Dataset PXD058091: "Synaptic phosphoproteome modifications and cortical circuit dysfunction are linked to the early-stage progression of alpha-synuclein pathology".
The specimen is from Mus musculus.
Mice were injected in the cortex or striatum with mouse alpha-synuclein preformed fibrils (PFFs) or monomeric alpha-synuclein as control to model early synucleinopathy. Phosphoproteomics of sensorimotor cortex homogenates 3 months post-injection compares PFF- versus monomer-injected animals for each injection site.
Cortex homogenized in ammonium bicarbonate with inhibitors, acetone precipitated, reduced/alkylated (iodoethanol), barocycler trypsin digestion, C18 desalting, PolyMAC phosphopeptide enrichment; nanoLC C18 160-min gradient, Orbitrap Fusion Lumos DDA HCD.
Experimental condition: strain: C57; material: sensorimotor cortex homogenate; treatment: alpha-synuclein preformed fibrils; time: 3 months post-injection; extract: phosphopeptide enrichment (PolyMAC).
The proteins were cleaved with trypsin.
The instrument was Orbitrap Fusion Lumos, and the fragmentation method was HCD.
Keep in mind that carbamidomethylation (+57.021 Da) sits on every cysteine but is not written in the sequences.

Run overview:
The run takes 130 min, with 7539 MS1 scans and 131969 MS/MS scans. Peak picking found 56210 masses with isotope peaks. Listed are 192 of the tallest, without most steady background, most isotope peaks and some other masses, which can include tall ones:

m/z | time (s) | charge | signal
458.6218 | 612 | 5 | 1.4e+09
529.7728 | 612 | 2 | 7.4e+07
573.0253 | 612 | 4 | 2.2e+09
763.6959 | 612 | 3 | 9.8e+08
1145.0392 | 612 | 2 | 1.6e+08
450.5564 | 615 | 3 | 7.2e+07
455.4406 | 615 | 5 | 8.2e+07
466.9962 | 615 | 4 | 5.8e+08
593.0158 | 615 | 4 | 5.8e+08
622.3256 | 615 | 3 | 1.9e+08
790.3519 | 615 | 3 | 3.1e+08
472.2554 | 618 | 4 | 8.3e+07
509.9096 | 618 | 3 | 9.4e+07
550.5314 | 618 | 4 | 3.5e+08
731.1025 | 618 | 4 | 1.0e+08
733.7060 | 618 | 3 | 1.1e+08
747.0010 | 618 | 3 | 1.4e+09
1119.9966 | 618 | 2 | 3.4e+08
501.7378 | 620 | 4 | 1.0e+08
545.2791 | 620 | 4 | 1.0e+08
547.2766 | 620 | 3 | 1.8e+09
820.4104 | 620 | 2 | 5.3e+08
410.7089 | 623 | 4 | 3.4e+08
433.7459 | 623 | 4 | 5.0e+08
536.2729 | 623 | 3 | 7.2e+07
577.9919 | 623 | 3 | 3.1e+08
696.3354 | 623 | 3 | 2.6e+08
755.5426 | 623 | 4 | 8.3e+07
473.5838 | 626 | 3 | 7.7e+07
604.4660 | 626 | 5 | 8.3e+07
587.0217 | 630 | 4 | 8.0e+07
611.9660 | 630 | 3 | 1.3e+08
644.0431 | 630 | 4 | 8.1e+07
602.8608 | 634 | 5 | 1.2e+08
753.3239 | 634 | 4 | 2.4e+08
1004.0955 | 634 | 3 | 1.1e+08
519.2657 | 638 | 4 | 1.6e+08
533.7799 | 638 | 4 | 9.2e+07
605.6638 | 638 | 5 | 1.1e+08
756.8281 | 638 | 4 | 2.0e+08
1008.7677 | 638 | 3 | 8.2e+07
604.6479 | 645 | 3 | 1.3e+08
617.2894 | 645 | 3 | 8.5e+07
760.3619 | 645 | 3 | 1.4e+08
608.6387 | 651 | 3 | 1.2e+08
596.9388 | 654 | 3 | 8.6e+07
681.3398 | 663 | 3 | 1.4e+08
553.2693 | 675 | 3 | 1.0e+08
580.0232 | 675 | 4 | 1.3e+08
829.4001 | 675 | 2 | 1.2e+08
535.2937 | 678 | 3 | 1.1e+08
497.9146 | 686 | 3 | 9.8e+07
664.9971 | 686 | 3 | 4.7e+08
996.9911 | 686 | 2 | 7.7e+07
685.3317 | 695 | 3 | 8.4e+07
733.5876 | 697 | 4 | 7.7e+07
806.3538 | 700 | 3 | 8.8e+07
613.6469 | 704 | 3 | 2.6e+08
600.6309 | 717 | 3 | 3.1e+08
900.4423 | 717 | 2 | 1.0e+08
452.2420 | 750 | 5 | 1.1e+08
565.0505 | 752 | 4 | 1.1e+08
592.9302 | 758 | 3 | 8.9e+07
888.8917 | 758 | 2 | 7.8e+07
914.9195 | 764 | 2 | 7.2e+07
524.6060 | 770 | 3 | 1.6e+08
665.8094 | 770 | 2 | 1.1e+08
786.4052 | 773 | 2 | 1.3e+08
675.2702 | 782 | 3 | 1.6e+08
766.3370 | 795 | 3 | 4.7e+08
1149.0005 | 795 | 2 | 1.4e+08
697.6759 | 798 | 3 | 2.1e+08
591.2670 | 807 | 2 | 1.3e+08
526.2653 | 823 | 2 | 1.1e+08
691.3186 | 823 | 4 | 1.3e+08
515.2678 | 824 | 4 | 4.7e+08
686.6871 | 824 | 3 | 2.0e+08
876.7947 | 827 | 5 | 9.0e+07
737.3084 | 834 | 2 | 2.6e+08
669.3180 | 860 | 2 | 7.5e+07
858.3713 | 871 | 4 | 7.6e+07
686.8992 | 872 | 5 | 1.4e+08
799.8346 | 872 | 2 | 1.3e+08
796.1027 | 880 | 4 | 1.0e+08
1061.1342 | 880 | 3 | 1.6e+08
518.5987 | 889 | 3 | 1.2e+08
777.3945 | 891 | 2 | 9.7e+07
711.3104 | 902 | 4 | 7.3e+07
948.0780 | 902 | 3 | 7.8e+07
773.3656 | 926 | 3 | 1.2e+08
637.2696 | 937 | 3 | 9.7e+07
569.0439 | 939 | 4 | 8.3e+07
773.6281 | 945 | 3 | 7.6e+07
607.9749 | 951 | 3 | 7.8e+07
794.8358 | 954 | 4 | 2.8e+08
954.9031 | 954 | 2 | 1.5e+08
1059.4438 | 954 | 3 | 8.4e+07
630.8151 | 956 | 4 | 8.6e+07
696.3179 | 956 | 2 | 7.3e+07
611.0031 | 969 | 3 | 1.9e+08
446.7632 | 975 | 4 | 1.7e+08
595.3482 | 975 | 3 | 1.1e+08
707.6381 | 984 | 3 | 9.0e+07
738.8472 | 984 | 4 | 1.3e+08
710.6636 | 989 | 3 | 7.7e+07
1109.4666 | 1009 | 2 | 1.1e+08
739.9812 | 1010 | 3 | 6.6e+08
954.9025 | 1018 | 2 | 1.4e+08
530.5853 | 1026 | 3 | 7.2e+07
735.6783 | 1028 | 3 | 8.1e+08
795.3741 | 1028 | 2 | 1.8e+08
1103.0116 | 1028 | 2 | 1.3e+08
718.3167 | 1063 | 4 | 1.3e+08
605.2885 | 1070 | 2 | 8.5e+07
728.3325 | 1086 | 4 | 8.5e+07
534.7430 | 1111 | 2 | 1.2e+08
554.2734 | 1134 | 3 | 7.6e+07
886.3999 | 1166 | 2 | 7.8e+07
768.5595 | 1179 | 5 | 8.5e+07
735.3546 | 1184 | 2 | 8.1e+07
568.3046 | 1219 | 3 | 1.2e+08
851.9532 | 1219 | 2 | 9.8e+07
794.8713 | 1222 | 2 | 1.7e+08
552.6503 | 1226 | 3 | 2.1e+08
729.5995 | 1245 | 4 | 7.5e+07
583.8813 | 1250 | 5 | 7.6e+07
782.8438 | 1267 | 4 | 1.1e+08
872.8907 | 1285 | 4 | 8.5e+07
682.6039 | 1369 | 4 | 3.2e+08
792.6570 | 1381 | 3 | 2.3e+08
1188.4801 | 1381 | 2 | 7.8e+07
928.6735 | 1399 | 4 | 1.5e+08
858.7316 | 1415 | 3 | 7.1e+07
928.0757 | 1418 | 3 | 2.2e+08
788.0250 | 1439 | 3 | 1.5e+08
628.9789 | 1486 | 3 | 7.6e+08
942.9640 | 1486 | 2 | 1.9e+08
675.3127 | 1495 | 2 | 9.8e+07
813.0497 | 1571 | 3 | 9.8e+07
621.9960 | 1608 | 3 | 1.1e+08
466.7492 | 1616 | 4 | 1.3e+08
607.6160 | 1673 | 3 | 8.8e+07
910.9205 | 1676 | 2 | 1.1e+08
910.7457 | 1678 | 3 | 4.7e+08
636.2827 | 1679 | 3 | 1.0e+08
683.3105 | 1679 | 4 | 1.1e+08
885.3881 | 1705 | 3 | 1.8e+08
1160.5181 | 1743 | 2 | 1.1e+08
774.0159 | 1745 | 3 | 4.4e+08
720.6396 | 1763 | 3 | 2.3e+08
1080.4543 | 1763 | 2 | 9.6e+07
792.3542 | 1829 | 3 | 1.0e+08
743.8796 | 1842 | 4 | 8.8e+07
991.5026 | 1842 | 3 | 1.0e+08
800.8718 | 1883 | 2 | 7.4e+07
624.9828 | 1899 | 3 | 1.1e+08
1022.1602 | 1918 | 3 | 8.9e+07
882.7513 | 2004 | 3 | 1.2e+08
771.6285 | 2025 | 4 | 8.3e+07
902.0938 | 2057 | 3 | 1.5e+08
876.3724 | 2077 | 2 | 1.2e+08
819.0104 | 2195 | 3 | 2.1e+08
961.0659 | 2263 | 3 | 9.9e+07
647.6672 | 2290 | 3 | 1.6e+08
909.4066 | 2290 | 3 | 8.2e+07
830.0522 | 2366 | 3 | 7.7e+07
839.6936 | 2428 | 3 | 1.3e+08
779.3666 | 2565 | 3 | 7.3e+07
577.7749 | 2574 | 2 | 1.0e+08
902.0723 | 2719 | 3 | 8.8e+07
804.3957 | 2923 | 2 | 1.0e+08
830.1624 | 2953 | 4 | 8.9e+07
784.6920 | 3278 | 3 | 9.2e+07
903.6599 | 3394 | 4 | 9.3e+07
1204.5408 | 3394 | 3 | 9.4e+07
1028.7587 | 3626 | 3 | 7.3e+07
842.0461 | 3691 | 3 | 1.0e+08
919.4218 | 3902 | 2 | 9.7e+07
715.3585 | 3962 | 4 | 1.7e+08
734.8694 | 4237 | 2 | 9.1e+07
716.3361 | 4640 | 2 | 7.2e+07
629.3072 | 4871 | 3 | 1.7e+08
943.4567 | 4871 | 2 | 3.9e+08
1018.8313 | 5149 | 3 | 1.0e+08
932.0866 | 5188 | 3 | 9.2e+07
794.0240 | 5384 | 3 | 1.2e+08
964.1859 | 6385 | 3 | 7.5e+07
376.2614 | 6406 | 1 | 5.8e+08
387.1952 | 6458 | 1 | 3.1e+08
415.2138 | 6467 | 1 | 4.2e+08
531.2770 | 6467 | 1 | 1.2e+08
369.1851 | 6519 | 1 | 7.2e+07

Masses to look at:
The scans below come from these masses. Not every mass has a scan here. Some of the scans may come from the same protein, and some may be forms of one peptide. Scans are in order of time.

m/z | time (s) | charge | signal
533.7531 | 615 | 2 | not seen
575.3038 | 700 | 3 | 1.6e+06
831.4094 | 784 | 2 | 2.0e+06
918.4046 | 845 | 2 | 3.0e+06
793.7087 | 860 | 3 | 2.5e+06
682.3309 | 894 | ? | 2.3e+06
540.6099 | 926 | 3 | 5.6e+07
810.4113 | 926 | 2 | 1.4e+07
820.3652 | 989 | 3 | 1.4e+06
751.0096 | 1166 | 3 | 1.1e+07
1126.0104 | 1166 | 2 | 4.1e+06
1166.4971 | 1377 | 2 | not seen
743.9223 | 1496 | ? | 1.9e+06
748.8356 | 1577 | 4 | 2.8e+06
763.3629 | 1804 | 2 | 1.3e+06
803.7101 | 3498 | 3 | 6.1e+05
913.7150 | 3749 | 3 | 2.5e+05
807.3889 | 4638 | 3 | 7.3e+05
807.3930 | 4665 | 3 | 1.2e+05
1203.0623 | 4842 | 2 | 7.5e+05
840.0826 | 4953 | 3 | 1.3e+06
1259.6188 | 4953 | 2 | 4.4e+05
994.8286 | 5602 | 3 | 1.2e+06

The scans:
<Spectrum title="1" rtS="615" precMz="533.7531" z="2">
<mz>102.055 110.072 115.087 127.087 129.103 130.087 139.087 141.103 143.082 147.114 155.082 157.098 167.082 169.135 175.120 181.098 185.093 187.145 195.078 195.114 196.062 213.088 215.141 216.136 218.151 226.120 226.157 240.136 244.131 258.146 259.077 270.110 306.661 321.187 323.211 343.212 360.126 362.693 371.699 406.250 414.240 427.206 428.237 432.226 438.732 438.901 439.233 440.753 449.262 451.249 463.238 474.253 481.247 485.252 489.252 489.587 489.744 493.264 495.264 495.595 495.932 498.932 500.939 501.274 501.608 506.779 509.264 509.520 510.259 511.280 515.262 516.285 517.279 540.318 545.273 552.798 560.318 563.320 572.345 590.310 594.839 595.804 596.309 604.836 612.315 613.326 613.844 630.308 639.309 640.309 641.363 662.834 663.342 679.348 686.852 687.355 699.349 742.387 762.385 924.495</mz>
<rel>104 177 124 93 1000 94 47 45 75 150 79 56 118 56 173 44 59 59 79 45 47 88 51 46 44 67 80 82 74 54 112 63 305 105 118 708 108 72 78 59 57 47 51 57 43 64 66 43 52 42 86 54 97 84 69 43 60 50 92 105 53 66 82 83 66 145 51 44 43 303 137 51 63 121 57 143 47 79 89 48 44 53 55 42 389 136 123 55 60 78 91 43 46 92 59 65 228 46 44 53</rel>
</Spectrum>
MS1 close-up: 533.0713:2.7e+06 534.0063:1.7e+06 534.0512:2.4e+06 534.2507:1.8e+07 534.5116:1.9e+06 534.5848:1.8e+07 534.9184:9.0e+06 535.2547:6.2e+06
First choice: no confident match

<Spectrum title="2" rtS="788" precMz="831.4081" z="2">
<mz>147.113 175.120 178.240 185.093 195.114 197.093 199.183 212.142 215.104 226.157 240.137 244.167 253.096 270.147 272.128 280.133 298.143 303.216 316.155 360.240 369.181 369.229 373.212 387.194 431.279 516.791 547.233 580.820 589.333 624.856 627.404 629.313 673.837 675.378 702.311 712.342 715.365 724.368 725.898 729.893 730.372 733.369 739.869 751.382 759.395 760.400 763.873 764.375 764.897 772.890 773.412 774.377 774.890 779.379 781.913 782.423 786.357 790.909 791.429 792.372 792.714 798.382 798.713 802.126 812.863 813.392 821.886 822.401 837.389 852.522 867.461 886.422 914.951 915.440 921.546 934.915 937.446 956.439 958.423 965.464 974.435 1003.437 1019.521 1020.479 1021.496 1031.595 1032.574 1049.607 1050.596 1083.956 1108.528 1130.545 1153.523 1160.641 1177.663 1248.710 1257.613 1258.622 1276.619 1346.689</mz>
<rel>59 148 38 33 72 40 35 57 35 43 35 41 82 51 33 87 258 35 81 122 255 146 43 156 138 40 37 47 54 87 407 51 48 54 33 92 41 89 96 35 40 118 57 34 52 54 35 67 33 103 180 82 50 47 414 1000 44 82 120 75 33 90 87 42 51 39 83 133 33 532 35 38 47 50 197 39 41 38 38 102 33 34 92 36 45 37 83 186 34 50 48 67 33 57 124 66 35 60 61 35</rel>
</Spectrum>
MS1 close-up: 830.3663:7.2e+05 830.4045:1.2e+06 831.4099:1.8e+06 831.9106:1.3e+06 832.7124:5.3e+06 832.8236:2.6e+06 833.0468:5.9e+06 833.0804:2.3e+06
First choice: (+42.01)-ATTAQQS(+79.97)PQPVAGKR (0.99)
Protein: THUMP domain-containing protein 1 (Thumpd1, Q99J36)
Explained peaks: y1 at 175.120; y2 at 303.216; y3 at 360.240; y4 at 431.279; y6 at 627.404; y8 at 852.522; y9 at 1019.521; y12 at 1346.689; y12++ at 673.837; y13++ at 724.368; y14++ at 774.890; b2 at 215.104; b3 at 316.155; b4 at 387.194; y9-H3PO4 at 921.546; y10-H3PO4 at 1049.607; y10-NH3 at 1130.545; y11-H3PO4 at 1177.663; y11-H2O at 1257.613; y11-NH3 at 1258.622; y11-H3PO4++ at 589.333; y11-H2O++ at 629.313; y12-H3PO4 at 1248.710; y12-H3PO4++ at 624.856; y13-H3PO4++ at 675.378; y13-H2O++ at 715.365; y14-H3PO4++ at 725.898; b2-H2O at 197.093; b3-H2O at 298.143; b4-H2O at 369.181; b7-H3PO4 at 712.342; b9-H3PO4 at 937.446; p-H3PO4++ at 782.423; p-H2O++ at 822.401

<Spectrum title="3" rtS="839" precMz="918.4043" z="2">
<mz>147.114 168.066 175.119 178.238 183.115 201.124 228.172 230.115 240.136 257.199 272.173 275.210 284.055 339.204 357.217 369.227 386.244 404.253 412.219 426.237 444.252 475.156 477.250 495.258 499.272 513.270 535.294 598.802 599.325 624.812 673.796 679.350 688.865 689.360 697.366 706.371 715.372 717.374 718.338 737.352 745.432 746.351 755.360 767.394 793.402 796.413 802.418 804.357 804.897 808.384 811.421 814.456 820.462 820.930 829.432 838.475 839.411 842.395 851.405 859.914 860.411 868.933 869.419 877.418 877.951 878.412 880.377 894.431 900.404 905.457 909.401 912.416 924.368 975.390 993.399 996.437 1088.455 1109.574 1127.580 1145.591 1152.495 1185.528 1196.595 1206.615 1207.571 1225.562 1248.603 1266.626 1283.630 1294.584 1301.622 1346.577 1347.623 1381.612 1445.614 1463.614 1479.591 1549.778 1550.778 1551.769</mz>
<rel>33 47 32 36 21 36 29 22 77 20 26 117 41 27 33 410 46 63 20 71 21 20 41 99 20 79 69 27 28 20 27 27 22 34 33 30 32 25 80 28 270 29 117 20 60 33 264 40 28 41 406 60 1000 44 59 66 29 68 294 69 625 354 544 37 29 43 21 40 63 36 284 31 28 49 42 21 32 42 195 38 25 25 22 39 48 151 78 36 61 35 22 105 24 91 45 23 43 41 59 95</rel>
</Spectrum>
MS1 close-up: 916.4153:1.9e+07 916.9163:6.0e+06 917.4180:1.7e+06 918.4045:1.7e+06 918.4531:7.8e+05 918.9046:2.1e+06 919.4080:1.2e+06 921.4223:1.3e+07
First choice: EVKSS(+79.97)PSES(+79.97)PLMEKK (0.70) / EVKS(+79.97)SPSES(+79.97)PLMEKK (0.25)
The fragments leave the site open.
Protein: Sodium-dependent phosphate transporter 1 (Slc20a1, Q61609)
Explained peaks (best match): y1 at 147.114; y2 at 275.210; y3 at 404.253; y4 at 535.294; y6 at 745.432; y10 at 1225.562; y12 at 1479.591; y13++ at 804.357; b3 at 357.217; b4 at 444.252; b8 at 924.368; y2-H2O at 257.199; y3-H2O at 386.244; y7-H3PO4 at 814.456; y7-H2O at 894.431; y10-H3PO4 at 1127.580; y11-H3PO4 at 1294.584; y12-H3PO4 at 1381.612; y13-H3PO4++ at 755.360; y14-H3PO4++ at 804.897; b3-H2O at 339.204; b4-H2O at 426.237; b5-H3PO4 at 513.270; b9-H3PO4 at 993.399; b13-H3PO4 at 1463.614; a2 at 201.124; p-H3PO4++ at 869.419; p-H2O++ at 909.401; internal PLMEK at 599.325

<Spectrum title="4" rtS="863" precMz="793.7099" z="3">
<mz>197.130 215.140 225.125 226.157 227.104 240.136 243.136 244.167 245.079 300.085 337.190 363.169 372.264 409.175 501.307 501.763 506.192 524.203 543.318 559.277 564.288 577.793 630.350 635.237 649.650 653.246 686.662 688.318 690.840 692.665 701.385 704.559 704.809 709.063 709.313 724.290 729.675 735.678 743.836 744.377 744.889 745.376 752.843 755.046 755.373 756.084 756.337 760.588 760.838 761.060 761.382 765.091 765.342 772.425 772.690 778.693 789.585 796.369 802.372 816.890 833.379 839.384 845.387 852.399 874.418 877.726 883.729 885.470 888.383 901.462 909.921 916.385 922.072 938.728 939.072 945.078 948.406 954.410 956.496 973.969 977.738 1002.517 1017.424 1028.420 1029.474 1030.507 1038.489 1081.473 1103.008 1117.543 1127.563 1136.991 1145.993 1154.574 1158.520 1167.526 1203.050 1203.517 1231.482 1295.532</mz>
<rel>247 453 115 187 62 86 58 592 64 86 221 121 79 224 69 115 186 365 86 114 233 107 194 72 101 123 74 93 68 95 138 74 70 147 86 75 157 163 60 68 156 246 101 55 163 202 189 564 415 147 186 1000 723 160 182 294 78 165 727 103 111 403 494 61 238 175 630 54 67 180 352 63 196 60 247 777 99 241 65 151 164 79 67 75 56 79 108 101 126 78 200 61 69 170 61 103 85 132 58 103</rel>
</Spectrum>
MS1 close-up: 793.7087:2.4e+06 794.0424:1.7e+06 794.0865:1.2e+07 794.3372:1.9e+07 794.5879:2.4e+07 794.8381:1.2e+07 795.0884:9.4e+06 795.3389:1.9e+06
First choice: KSSPKEEVAS(+79.97)EPEEAASPTTPK (0.75) / KSS(+79.97)PKEEVASEPEEAASPTTPK (0.10) / KS(+79.97)SPKEEVASEPEEAASPTTPK (0.05)
The fragments leave the site open.
Protein: Nucleolar protein 56 (Nop56, Q9D6Z1)
Explained peaks (best match): y2 at 244.167; y5 at 543.318; y6 at 630.350; y7 at 701.385; y8 at 772.425; y9 at 901.462; y10 at 1030.507; y11 at 1127.563; y11++ at 564.288; b8 at 885.470; b9 at 956.496; y2-H2O at 226.157; b11-H3PO4 at 1154.574; b11-H3PO4++ at 577.793; b13-H3PO4++ at 690.840

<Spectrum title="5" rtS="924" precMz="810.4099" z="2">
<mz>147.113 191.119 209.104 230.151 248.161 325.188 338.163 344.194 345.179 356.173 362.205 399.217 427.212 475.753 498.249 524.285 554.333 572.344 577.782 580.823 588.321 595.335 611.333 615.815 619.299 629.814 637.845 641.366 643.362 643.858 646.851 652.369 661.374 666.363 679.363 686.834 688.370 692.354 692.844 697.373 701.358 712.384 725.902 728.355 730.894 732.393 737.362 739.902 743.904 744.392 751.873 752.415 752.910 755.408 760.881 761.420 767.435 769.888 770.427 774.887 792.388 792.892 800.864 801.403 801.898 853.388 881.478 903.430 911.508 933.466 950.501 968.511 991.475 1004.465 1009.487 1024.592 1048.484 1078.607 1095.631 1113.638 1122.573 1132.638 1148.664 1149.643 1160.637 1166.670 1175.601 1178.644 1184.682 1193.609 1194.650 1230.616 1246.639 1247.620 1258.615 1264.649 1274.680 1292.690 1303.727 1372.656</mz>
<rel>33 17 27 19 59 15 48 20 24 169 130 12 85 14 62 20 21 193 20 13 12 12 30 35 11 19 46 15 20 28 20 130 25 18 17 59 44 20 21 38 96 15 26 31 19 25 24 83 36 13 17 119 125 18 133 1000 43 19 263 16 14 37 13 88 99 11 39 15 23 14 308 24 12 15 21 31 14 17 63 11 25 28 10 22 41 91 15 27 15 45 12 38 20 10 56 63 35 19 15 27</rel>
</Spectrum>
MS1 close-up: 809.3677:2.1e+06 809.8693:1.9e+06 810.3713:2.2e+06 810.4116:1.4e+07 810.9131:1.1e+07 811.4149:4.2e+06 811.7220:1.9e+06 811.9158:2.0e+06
First choice: AFHAALRNS(+79.97)PINTK (0.99)
Protein: Actin-related protein 2/3 complex subunit 5-like protein (Arpc5l, Q9D898)
Explained peaks: y1 at 147.113; y2 at 248.161; y3 at 362.205; y5 at 572.344; y7 at 853.388; y8 at 1009.487; y9 at 1122.573; y10 at 1193.609; y11 at 1264.649; y12++ at 701.358; y13++ at 774.887; b3 at 356.173; b4 at 427.212; b5 at 498.249; b6 at 611.333; b7 at 767.435; b8 at 881.478; b9 at 1048.484; b11 at 1258.615; b11++ at 629.814; b12 at 1372.656; b12++ at 686.834; b13++ at 737.362; y2-H2O at 230.151; y3-H2O at 344.194; y3-NH3 at 345.179; y5-H2O at 554.333; y6-H3PO4 at 641.366; y7-H3PO4 at 755.408; y8-H3PO4 at 911.508; y8-H2O at 991.475; y9-H3PO4 at 1024.592; y10-H3PO4 at 1095.631; y10-H2O at 1175.601; y11-H3PO4 at 1166.670; y11-H2O at 1246.639; y11-NH3 at 1247.620; y12-H3PO4 at 1303.727; y12-H3PO4++ at 652.369; y12-H2O++ at 692.354; y12-NH3++ at 692.844; y13-H3PO4++ at 725.902; b3-H2O at 338.163; b9-H3PO4 at 950.501; b9-H3PO4++ at 475.753; b10-H3PO4++ at 524.285; b11-H3PO4 at 1160.637; b11-H3PO4++ at 580.823; b12-H3PO4 at 1274.680; b12-H3PO4++ at 637.845; b13-H3PO4++ at 688.370; b13-H2O++ at 728.355; a2 at 191.119; a4 at 399.217; a11 at 1230.616; p-H3PO4++ at 761.420; p-H2O++ at 801.403; p-NH3++ at 801.898; internal HA at 209.104; internal PIN at 325.188

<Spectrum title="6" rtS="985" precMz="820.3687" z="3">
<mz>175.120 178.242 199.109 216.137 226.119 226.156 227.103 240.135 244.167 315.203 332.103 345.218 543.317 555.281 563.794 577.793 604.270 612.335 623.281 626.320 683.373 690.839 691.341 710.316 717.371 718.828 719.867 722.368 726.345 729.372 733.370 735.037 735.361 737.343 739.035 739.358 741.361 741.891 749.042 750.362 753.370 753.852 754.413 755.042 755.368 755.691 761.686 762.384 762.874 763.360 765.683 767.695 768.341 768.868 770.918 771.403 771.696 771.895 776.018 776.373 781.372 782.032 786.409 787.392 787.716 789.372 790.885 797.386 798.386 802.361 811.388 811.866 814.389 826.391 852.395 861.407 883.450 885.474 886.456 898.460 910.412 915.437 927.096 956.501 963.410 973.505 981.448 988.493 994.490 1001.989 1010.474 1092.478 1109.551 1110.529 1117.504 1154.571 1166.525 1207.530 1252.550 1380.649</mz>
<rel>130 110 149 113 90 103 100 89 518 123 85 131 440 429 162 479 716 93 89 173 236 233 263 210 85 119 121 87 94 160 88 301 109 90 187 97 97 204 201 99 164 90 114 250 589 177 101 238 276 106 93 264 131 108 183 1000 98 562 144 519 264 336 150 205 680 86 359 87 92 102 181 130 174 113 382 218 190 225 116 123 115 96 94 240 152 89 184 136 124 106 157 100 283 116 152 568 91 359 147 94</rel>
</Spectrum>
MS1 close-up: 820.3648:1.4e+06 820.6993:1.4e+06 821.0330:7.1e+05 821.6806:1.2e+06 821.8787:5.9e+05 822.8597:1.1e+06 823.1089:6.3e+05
First choice: KSSPKEEVAS(+79.97)EPEEAAS(+79.97)PTTPK (0.98)
Protein: Nucleolar protein 56 (Nop56, Q9D6Z1)
Explained peaks: y2 at 244.167; y3 at 345.218; y5 at 543.317; y6 at 710.316; y8 at 852.395; y9 at 981.448; y11 at 1207.530; y11++ at 604.270; b2 at 216.137; b7 at 786.409; b8 at 885.474; b9 at 956.501; b11 at 1252.550; y2-H2O at 226.156; y6-H3PO4 at 612.335; y7-H3PO4 at 683.373; y8-H3PO4 at 754.413; y9-H3PO4 at 883.450; y9-H2O at 963.410; y10-H2O at 1092.478; y11-H3PO4 at 1109.551; y11-H3PO4++ at 555.281; b2-NH3 at 199.109; b11-H3PO4 at 1154.571; b11-H3PO4++ at 577.793; b12-H3PO4++ at 626.320; b13-H3PO4 at 1380.649; b13-H3PO4++ at 690.839; b14-H3PO4++ at 755.368; b15-H3PO4++ at 790.885; b16-H3PO4++ at 826.391; p-H3PO4+++ at 787.716; internal EP at 227.103; b13-H3PO4++ isotope at 691.341

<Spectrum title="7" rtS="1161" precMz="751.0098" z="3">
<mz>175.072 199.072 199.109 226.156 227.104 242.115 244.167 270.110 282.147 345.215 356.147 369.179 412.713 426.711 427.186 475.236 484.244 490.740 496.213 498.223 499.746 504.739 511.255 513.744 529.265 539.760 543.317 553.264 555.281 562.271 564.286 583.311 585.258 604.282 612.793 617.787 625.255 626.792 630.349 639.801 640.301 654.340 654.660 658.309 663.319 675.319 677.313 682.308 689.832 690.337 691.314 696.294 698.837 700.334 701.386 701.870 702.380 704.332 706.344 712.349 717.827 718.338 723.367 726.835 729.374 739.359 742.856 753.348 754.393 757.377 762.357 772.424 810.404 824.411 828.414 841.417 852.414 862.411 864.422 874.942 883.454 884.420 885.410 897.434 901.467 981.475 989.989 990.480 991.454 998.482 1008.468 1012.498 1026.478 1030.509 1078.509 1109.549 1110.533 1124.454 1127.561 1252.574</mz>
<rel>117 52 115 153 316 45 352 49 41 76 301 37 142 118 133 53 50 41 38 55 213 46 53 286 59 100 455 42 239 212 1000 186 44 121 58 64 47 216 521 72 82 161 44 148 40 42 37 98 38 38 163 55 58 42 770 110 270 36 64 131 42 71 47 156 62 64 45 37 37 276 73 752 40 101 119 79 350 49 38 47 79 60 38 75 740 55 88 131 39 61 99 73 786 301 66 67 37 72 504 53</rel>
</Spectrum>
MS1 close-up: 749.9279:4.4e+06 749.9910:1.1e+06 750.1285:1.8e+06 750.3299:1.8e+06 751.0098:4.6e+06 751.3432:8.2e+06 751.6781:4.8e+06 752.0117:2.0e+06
Against scan 6, this peptide measures about 208.08 Da lighter. The peaks in common include that scan's y2, y3 and y5.
First choice: SSPKEEVAS(+79.97)EPEEAASPTTPK (0.99)
Protein: Nucleolar protein 56 (Nop56, Q9D6Z1)
Explained peaks: y2 at 244.167; y3 at 345.215; y5 at 543.317; y6 at 630.349; y7 at 701.386; y8 at 772.424; y9 at 901.467; y10 at 1030.509; y11 at 1127.561; y11++ at 564.286; b2 at 175.072; b5 at 529.265; b6 at 658.309; b7 at 757.377; b8 at 828.414; b10 at 1124.454; y2-H2O at 226.156; y9-H2O at 883.454; y10-H2O at 1012.498; y11-H2O at 1109.549; y11-NH3 at 1110.533; y11-H2O++ at 555.281; y13-H3PO4++ at 663.319; y14-H3PO4++ at 698.837; y19-H3PO4++ at 989.989; b5-H2O at 511.255; b6-H2O at 640.301; b7-H2O at 739.359; b8-H2O at 810.404; b9-H3PO4 at 897.434; b10-H3PO4 at 1026.478; b10-H3PO4++ at 513.744; b11-H3PO4++ at 562.271; b12-H3PO4 at 1252.574; b12-H3PO4++ at 626.792; b13-H3PO4++ at 691.314; b14-H3PO4++ at 726.835; b15-H3PO4++ at 762.357; internal PT at 199.109; internal EP at 227.104; internal EPE at 356.147; internal PEEA at 427.186; internal PKEE at 484.244; internal PEEAA at 498.223; internal PKEEV at 583.311; internal PEEAAS at 585.258

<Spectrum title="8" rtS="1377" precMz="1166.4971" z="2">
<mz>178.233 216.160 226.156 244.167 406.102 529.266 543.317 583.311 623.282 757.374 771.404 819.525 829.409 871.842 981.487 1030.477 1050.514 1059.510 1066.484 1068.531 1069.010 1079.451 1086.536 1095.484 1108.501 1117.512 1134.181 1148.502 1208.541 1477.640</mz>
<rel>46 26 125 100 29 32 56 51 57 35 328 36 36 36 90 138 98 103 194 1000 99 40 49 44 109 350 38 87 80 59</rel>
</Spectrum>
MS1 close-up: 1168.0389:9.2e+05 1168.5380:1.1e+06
First choice: SSPKEEVASEPEEAAS(+79.97)PTT(+79.97)PK picked at isotope +1 (0.20) / SSPKEEVAS(+79.97)EPEEAAS(+79.97)PTTPK picked at isotope +1 (0.15) / SSPKEEVAS(+79.97)EPEEAASPTT(+79.97)PK picked at isotope +1 (0.15)
The fragments leave the site open.
Protein: Nucleolar protein 56 (Nop56, Q9D6Z1), if the peptide is right
Explained peaks (best match): y2 at 244.167; y5 at 623.282; b5 at 529.266; b7 at 757.374; y2-H2O at 226.156

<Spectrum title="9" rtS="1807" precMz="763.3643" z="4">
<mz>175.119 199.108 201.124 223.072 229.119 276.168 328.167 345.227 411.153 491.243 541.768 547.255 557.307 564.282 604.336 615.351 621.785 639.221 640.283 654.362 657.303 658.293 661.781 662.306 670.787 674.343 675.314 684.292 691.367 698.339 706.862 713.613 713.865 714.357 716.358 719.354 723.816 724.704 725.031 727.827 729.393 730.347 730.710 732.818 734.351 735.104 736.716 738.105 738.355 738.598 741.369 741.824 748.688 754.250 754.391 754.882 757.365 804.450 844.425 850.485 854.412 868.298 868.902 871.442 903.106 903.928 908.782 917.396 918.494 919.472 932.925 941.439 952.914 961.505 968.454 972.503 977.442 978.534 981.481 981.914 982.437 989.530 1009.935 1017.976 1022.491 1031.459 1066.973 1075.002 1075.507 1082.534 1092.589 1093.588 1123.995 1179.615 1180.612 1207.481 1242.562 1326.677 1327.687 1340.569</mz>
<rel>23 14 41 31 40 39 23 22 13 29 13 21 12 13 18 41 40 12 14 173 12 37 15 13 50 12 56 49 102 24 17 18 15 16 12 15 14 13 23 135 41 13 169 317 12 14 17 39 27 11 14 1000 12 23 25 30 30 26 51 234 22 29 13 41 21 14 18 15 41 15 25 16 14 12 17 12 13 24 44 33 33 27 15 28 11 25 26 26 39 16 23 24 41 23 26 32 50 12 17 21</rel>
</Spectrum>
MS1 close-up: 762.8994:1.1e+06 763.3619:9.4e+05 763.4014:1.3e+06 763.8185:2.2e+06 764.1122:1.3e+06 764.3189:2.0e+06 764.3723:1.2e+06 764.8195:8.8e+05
First choice: VES(+79.97)EESGDEEGKKHGGGGIVANLSEQSLK (0.45) / VESEES(+79.97)GDEEGKKHGGGGIVANLSEQSLK (0.45)
The fragments leave the site open.
Protein: Protein phosphatase 1 regulatory subunit 7 (Ppp1r7, Q3UM45)
Explained peaks (best match): y5 at 604.336; y6 at 691.367; y7 at 804.450; y8 at 918.494; y9 at 989.530; y27+++ at 941.439; b2 at 229.119; b19++ at 981.914; b20++ at 1031.459; b21++ at 1066.973; b22++ at 1123.995; y6-NH3 at 674.343; y9-NH3 at 972.503; b19-H3PO4++ at 932.925; b21-H3PO4++ at 1017.976; b22-H3PO4++ at 1075.002; a2 at 201.124; b22-H3PO4++ isotope at 1075.507

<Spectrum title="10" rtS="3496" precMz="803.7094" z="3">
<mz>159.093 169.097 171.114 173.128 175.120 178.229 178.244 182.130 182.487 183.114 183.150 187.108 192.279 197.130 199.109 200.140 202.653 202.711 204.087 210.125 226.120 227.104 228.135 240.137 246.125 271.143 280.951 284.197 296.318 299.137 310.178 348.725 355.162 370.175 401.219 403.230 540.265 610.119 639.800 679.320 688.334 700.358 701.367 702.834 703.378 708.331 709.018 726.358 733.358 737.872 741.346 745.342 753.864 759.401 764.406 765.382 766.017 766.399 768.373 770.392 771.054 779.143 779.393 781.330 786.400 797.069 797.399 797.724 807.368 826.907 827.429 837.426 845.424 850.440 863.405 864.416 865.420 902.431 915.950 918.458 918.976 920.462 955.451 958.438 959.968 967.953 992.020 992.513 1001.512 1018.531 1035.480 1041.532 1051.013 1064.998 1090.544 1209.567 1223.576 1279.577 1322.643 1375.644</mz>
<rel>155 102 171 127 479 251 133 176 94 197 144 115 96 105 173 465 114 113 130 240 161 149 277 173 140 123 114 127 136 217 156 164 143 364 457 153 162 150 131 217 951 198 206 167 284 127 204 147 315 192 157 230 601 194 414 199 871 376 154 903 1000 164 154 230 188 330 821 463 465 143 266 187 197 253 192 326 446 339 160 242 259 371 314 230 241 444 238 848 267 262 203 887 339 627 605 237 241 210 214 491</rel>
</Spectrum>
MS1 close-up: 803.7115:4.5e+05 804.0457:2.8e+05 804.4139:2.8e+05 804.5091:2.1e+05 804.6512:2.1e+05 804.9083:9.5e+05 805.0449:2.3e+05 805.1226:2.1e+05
First choice: LPS(+79.97)SDNLQVPDKDLGTMDVER (0.50) / LPSS(+79.97)DNLQVPDKDLGTMDVER (0.35)
The fragments leave the site open.
Protein: Muscarinic acetylcholine receptor M3 (Chrm3, Q9ERZ3)
Explained peaks (best match): y1 at 175.120; y3 at 403.230; y7 at 807.368; y8 at 920.462; y9 at 1035.480; y11++ at 639.800; y12 at 1375.644; y12++ at 688.334; y13++ at 737.872; y20+++ at 766.017; b13++ at 745.342; y8-H2O at 902.431; y12-H2O++ at 679.320; y19-H3PO4++ at 1051.013; b8-H3PO4 at 837.426; a2 at 183.150; p-H3PO4+++ at 771.054

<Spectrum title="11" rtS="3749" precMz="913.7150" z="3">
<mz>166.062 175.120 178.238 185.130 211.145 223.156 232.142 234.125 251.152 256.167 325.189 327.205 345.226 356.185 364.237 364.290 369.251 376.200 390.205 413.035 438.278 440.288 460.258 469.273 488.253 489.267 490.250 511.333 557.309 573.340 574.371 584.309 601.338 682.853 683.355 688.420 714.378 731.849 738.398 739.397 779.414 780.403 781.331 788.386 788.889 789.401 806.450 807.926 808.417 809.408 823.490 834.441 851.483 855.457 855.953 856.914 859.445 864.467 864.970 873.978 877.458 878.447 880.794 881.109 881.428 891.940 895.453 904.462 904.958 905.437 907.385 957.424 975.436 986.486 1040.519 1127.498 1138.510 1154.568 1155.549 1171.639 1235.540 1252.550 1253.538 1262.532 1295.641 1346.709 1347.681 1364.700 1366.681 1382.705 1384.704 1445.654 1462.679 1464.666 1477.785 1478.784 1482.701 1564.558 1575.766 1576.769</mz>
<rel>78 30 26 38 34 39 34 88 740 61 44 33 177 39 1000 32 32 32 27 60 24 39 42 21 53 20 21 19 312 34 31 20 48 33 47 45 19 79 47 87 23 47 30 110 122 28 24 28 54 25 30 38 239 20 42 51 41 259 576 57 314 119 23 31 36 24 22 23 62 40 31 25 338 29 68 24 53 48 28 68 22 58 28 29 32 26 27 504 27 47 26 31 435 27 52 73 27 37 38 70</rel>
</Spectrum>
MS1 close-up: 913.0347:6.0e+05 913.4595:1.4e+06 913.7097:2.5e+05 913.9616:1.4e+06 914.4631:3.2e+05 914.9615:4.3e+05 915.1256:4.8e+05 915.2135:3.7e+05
First choice: LAALALAS(+79.97)SENSST(+79.97)PEECEEVNEK picked at isotope +1 (0.10) / LAALALASSENSS(+79.97)T(+79.97)PEECEEVNEK picked at isotope +1 (0.05) / LAALALASS(+79.97)ENSST(+79.97)PEECEEVNEK picked at isotope +1 (0.05)
The fragments leave the site open.
Protein: Nucleolar protein 56 (Nop56, Q9D6Z1), if the peptide is right
Explained peaks (best match): y3 at 390.205; y4 at 489.267; y7 at 907.385; y10 at 1262.532; b2 at 185.130; b3 at 256.167; b4 at 369.251; b5 at 440.288; b9 at 878.447

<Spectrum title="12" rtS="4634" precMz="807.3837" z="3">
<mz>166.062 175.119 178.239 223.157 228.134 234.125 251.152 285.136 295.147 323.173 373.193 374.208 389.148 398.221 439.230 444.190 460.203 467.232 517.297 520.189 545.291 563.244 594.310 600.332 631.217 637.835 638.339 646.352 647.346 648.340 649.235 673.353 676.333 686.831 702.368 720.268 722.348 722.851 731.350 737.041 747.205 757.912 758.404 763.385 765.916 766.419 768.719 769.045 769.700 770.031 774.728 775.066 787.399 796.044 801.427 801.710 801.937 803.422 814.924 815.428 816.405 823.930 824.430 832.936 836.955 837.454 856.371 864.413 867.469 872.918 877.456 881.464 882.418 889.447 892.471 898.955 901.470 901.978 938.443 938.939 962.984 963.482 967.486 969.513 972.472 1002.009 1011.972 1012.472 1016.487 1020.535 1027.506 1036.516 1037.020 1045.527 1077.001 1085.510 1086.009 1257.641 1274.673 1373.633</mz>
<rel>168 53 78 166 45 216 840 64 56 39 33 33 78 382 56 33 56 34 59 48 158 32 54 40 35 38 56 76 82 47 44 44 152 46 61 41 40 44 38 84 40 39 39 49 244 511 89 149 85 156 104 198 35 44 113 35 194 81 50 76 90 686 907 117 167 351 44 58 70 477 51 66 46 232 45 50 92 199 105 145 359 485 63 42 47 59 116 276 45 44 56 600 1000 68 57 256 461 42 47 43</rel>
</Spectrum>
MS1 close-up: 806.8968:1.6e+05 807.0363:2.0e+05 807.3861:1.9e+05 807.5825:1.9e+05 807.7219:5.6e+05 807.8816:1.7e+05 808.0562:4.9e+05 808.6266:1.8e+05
First choice: LHFFMPGFAPLTSRGS(+79.97)QQYR (0.65) / LHFFMPGFAPLTS(+79.97)RGSQQYR (0.20)
The fragments leave the site open.
Protein: Tubulin beta-5 chain (Tubb5, P99024) (or a close relative)
Explained peaks (best match): y1 at 175.119; y4 at 594.310; y11++ at 686.831; y12++ at 722.348; y15++ at 872.918; y16++ at 938.443; y17++ at 1011.972; y18++ at 1085.510; y19+++ at 769.700; b2 at 251.152; b3 at 398.221; b4 at 545.291; b5 at 676.333; y8-H3PO4 at 963.482; y11-H3PO4 at 1274.673; y11-H3PO4++ at 637.835; y12-H3PO4++ at 673.353; y15-H3PO4++ at 823.930; y15-NH3++ at 864.413; y16-H3PO4++ at 889.447; y17-H3PO4++ at 962.984; y18-H3PO4++ at 1036.516; y18-NH3++ at 1077.001; a2 at 223.157; a4 at 517.297; a5 at 648.340; p-H3PO4+++ at 774.728; p-NH3+++ at 801.710; internal HFFM at 563.244; y11-H3PO4++ isotope at 638.339; y12++ isotope at 722.851; y19+++ isotope at 770.031; p-H3PO4+++ isotope at 775.066; y15-H3PO4++ isotope at 824.430; y16++ isotope at 938.939; y17++ isotope at 1012.472; y18-H3PO4++ isotope at 1037.020; y18++ isotope at 1086.009

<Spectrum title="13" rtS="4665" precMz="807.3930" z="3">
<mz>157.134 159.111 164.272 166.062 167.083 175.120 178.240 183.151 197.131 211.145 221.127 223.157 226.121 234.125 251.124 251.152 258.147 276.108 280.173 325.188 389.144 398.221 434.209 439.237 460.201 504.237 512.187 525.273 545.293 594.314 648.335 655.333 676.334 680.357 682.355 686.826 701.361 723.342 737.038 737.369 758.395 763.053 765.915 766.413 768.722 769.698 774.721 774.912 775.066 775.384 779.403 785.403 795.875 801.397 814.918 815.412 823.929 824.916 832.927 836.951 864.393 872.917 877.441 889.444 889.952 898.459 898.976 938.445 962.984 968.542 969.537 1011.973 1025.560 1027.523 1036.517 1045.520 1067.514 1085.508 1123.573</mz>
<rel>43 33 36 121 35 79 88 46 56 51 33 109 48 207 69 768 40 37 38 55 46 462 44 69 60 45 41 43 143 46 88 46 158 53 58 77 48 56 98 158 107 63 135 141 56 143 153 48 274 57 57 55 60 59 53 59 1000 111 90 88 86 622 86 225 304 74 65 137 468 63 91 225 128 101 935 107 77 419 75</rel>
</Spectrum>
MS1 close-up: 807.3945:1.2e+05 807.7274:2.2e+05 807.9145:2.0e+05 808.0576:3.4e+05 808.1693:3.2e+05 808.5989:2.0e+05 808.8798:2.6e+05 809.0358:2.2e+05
First choice: LHFFMPGFAPLTSRGS(+79.97)QQYR (0.45) / LHFFMPGFAPLTS(+79.97)RGSQQYR (0.35) / LHFFMPGFAPLT(+79.97)SRGSQQYR (0.10)
The fragments leave the site open.
Protein: Tubulin beta-5 chain (Tubb5, P99024) (or a close relative)
Explained peaks (best match): y1 at 175.120; y11++ at 686.826; y13++ at 795.875; y15++ at 872.917; y16++ at 938.445; y17++ at 1011.973; y18++ at 1085.508; y19+++ at 769.698; b2 at 251.152; b3 at 398.221; b4 at 545.293; b5 at 676.334; b12++ at 680.357; y15-H3PO4++ at 823.929; y16-H3PO4++ at 889.444; y17-H3PO4++ at 962.984; y18-H3PO4++ at 1036.517; a2 at 223.157; a5 at 648.335; internal PL-CO at 183.151; internal PL at 211.145; y16-H3PO4++ isotope at 889.952

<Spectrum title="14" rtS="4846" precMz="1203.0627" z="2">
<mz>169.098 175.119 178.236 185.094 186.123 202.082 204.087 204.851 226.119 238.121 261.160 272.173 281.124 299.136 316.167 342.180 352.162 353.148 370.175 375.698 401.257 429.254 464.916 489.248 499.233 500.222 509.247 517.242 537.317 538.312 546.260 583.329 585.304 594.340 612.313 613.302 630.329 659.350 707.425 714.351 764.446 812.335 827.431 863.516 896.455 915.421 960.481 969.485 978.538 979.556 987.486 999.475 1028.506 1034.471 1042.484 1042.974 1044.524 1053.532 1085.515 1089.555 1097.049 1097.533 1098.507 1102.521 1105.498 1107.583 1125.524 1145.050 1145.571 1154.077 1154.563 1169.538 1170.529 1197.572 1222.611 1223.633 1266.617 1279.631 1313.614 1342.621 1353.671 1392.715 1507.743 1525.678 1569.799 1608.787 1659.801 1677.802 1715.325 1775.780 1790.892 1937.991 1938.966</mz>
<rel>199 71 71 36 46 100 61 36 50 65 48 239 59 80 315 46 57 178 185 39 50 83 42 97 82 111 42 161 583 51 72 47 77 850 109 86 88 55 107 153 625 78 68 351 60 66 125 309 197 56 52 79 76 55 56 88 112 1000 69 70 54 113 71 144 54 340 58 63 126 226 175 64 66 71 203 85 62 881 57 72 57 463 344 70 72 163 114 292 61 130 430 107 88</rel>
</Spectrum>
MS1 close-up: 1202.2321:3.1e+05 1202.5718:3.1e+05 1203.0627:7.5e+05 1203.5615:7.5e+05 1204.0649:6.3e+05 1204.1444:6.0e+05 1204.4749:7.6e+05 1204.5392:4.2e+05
First choice: NSPAFLS(+79.97)TDLGDEDVGLGPPAPR (0.98)
Protein: SH3 and multiple ankyrin repeat domains protein 2 (Shank2, Q80Z38)
Explained peaks: y1 at 175.119; y2 at 272.173; y5 at 537.317; y6 at 594.340; y7 at 707.425; y8 at 764.446; y9 at 863.516; y10 at 978.538; y11 at 1107.583; y12 at 1222.611; y13 at 1279.631; y14 at 1392.715; y15 at 1507.743; y16 at 1608.787; y17 at 1775.780; y21++ at 1102.521; b2 at 202.082; b3 at 299.136; b4 at 370.175; b5 at 517.242; b6 at 630.329; y11-H2O at 1089.555; y17-H3PO4 at 1677.802; y18-H3PO4 at 1790.892; y19-H3PO4 at 1937.991; y19-H3PO4++ at 969.485; y21-H3PO4++ at 1053.532; y22-H3PO4++ at 1097.049; b3-H2O at 281.124; b4-H2O at 352.162; b4-NH3 at 353.148; b5-H2O at 499.233; b5-NH3 at 500.222; b6-H2O at 612.313; b6-NH3 at 613.302; b9-H3PO4 at 915.421; b10-H3PO4 at 1028.506; b11-H3PO4 at 1085.515; a4 at 342.180; a5 at 489.248; p-H3PO4++ at 1154.077; internal PA at 169.098; internal SP at 185.094; internal FL at 261.160; internal PAF at 316.167; internal PAFL at 429.254

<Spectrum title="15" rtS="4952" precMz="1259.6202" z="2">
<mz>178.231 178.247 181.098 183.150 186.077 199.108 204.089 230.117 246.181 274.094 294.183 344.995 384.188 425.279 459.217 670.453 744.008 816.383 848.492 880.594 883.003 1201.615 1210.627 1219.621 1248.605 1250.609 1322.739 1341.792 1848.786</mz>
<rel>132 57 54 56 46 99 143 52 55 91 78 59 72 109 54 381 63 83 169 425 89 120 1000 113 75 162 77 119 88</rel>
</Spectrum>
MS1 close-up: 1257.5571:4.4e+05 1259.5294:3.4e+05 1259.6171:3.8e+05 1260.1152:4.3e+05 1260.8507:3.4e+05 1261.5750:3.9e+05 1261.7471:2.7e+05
First choice: (-17.03)-QSNVEDS(+79.97)PEKTCSIPIPTIIVK (0.85)
Protein: SH3 and multiple ankyrin repeat domains protein 2 (Shank2, Q80Z38)
Explained peaks: y2 at 246.181; y6 at 670.453; y8 at 880.594; y12 at 1341.792; y15++ at 848.492; b16 at 1848.786; y16-H3PO4++ at 883.003; p-H3PO4++ at 1210.627; p-H2O++ at 1250.609; internal PT-H2O at 181.098; internal PT at 199.108; internal IPTI at 425.279

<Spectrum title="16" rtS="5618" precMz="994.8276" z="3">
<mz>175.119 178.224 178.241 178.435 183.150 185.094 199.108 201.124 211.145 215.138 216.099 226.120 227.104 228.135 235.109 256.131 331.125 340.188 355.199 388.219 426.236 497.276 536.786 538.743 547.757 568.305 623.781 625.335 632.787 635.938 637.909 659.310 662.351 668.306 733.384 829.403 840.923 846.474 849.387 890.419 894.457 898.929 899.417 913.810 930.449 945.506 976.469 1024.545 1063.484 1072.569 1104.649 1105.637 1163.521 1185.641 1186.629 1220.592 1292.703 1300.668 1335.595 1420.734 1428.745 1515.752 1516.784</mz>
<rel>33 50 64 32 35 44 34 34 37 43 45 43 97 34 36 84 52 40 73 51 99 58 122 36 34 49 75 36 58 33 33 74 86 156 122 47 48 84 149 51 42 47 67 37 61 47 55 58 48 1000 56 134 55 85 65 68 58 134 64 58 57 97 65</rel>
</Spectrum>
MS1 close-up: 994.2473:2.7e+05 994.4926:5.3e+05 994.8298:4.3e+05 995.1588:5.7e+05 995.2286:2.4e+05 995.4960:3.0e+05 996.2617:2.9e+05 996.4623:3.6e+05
First choice: TRS(+79.97)PDVISSASTALSQDIPEIASEALSR picked at isotope +1 (0.75) / T(+79.97)RSPDVISSASTALSQDIPEIASEALSR picked at isotope +1 (0.10)
The fragments leave the site open.
Protein: Enhancer of mRNA-decapping protein 4 (Edc4, Q3UJB9)
Explained peaks (best match): y1 at 175.119; y6 at 662.351; y7 at 733.384; y8 at 846.474; y10 at 1072.569; y10++ at 536.786; y11 at 1185.641; y12 at 1300.668; y13 at 1428.745; y14 at 1515.752; b7 at 849.387; b10++ at 547.757; b10-H2O++ at 538.743; b11-H2O at 1163.521; b12-H2O++ at 632.787; b13-H2O at 1335.595; b13-H2O++ at 668.306; internal IP-CO at 183.150; internal PE-CO at 199.108; internal IS at 201.124; internal IP at 211.145; internal SQ at 216.099; internal PE at 227.104; internal SQD at 331.125; internal IPE at 340.188

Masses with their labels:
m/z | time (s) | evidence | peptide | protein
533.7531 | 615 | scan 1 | no label | -
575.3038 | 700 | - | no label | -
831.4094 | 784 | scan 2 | (+42.01)-ATTAQQS(+79.97)PQPVAGKR | Thumpd1
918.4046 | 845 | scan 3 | EVKSS(+79.97)PSES(+79.97)PLMEKK (site uncertain) | Slc20a1
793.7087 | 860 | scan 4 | KSSPKEEVAS(+79.97)EPEEAASPTTPK (site uncertain) | Nop56
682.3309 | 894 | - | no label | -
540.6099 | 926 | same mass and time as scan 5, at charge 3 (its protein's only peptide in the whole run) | AFHAALRNS(+79.97)PINTK | Arpc5l (rests on one peptide)
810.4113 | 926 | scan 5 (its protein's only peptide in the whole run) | AFHAALRNS(+79.97)PINTK | Arpc5l (rests on one peptide)
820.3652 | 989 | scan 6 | KSSPKEEVAS(+79.97)EPEEAAS(+79.97)PTTPK | Nop56
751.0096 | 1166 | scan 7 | SSPKEEVAS(+79.97)EPEEAASPTTPK | Nop56
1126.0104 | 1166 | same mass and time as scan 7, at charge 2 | SSPKEEVAS(+79.97)EPEEAASPTTPK | Nop56
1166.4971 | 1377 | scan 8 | SSPKEEVASEPEEAAS(+79.97)PTT(+79.97)PK picked at isotope +1 (only a guess) | Nop56, if the peptide is right
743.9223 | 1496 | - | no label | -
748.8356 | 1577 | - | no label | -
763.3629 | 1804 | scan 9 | VES(+79.97)EESGDEEGKKHGGGGIVANLSEQSLK (site uncertain) | Ppp1r7
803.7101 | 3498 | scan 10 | LPS(+79.97)SDNLQVPDKDLGTMDVER (site uncertain) | Chrm3
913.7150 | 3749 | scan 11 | LAALALAS(+79.97)SENSST(+79.97)PEECEEVNEK picked at isotope +1 (only a guess) | Nop56, if the peptide is right
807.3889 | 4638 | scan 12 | LHFFMPGFAPLTSRGS(+79.97)QQYR (site uncertain) | Tubb5 (or a close relative)
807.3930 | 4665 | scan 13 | LHFFMPGFAPLTSRGS(+79.97)QQYR (site uncertain) | Tubb5 (or a close relative)
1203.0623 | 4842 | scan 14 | NSPAFLS(+79.97)TDLGDEDVGLGPPAPR | Shank2
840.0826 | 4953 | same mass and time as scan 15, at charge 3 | (-17.03)-QSNVEDS(+79.97)PEKTCSIPIPTIIVK | Shank2
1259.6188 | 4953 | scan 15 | (-17.03)-QSNVEDS(+79.97)PEKTCSIPIPTIIVK | Shank2
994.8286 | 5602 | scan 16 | TRS(+79.97)PDVISSASTALSQDIPEIASEALSR picked at isotope +1 (site uncertain) | Edc4

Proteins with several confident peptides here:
- Scans 4, 6 and 7: 2 peptides of Nucleolar protein 56 (Nop56, Q9D6Z1). These scans cover residues 527-548 of its 580 residues. Scans 8 and 11 may belong here too.
- Scans 14 and 15: 2 peptides of SH3 and multiple ankyrin repeat domains protein 2 (Shank2, Q80Z38). These scans cover residues 642-663 and 723-745 of its 1476 residues.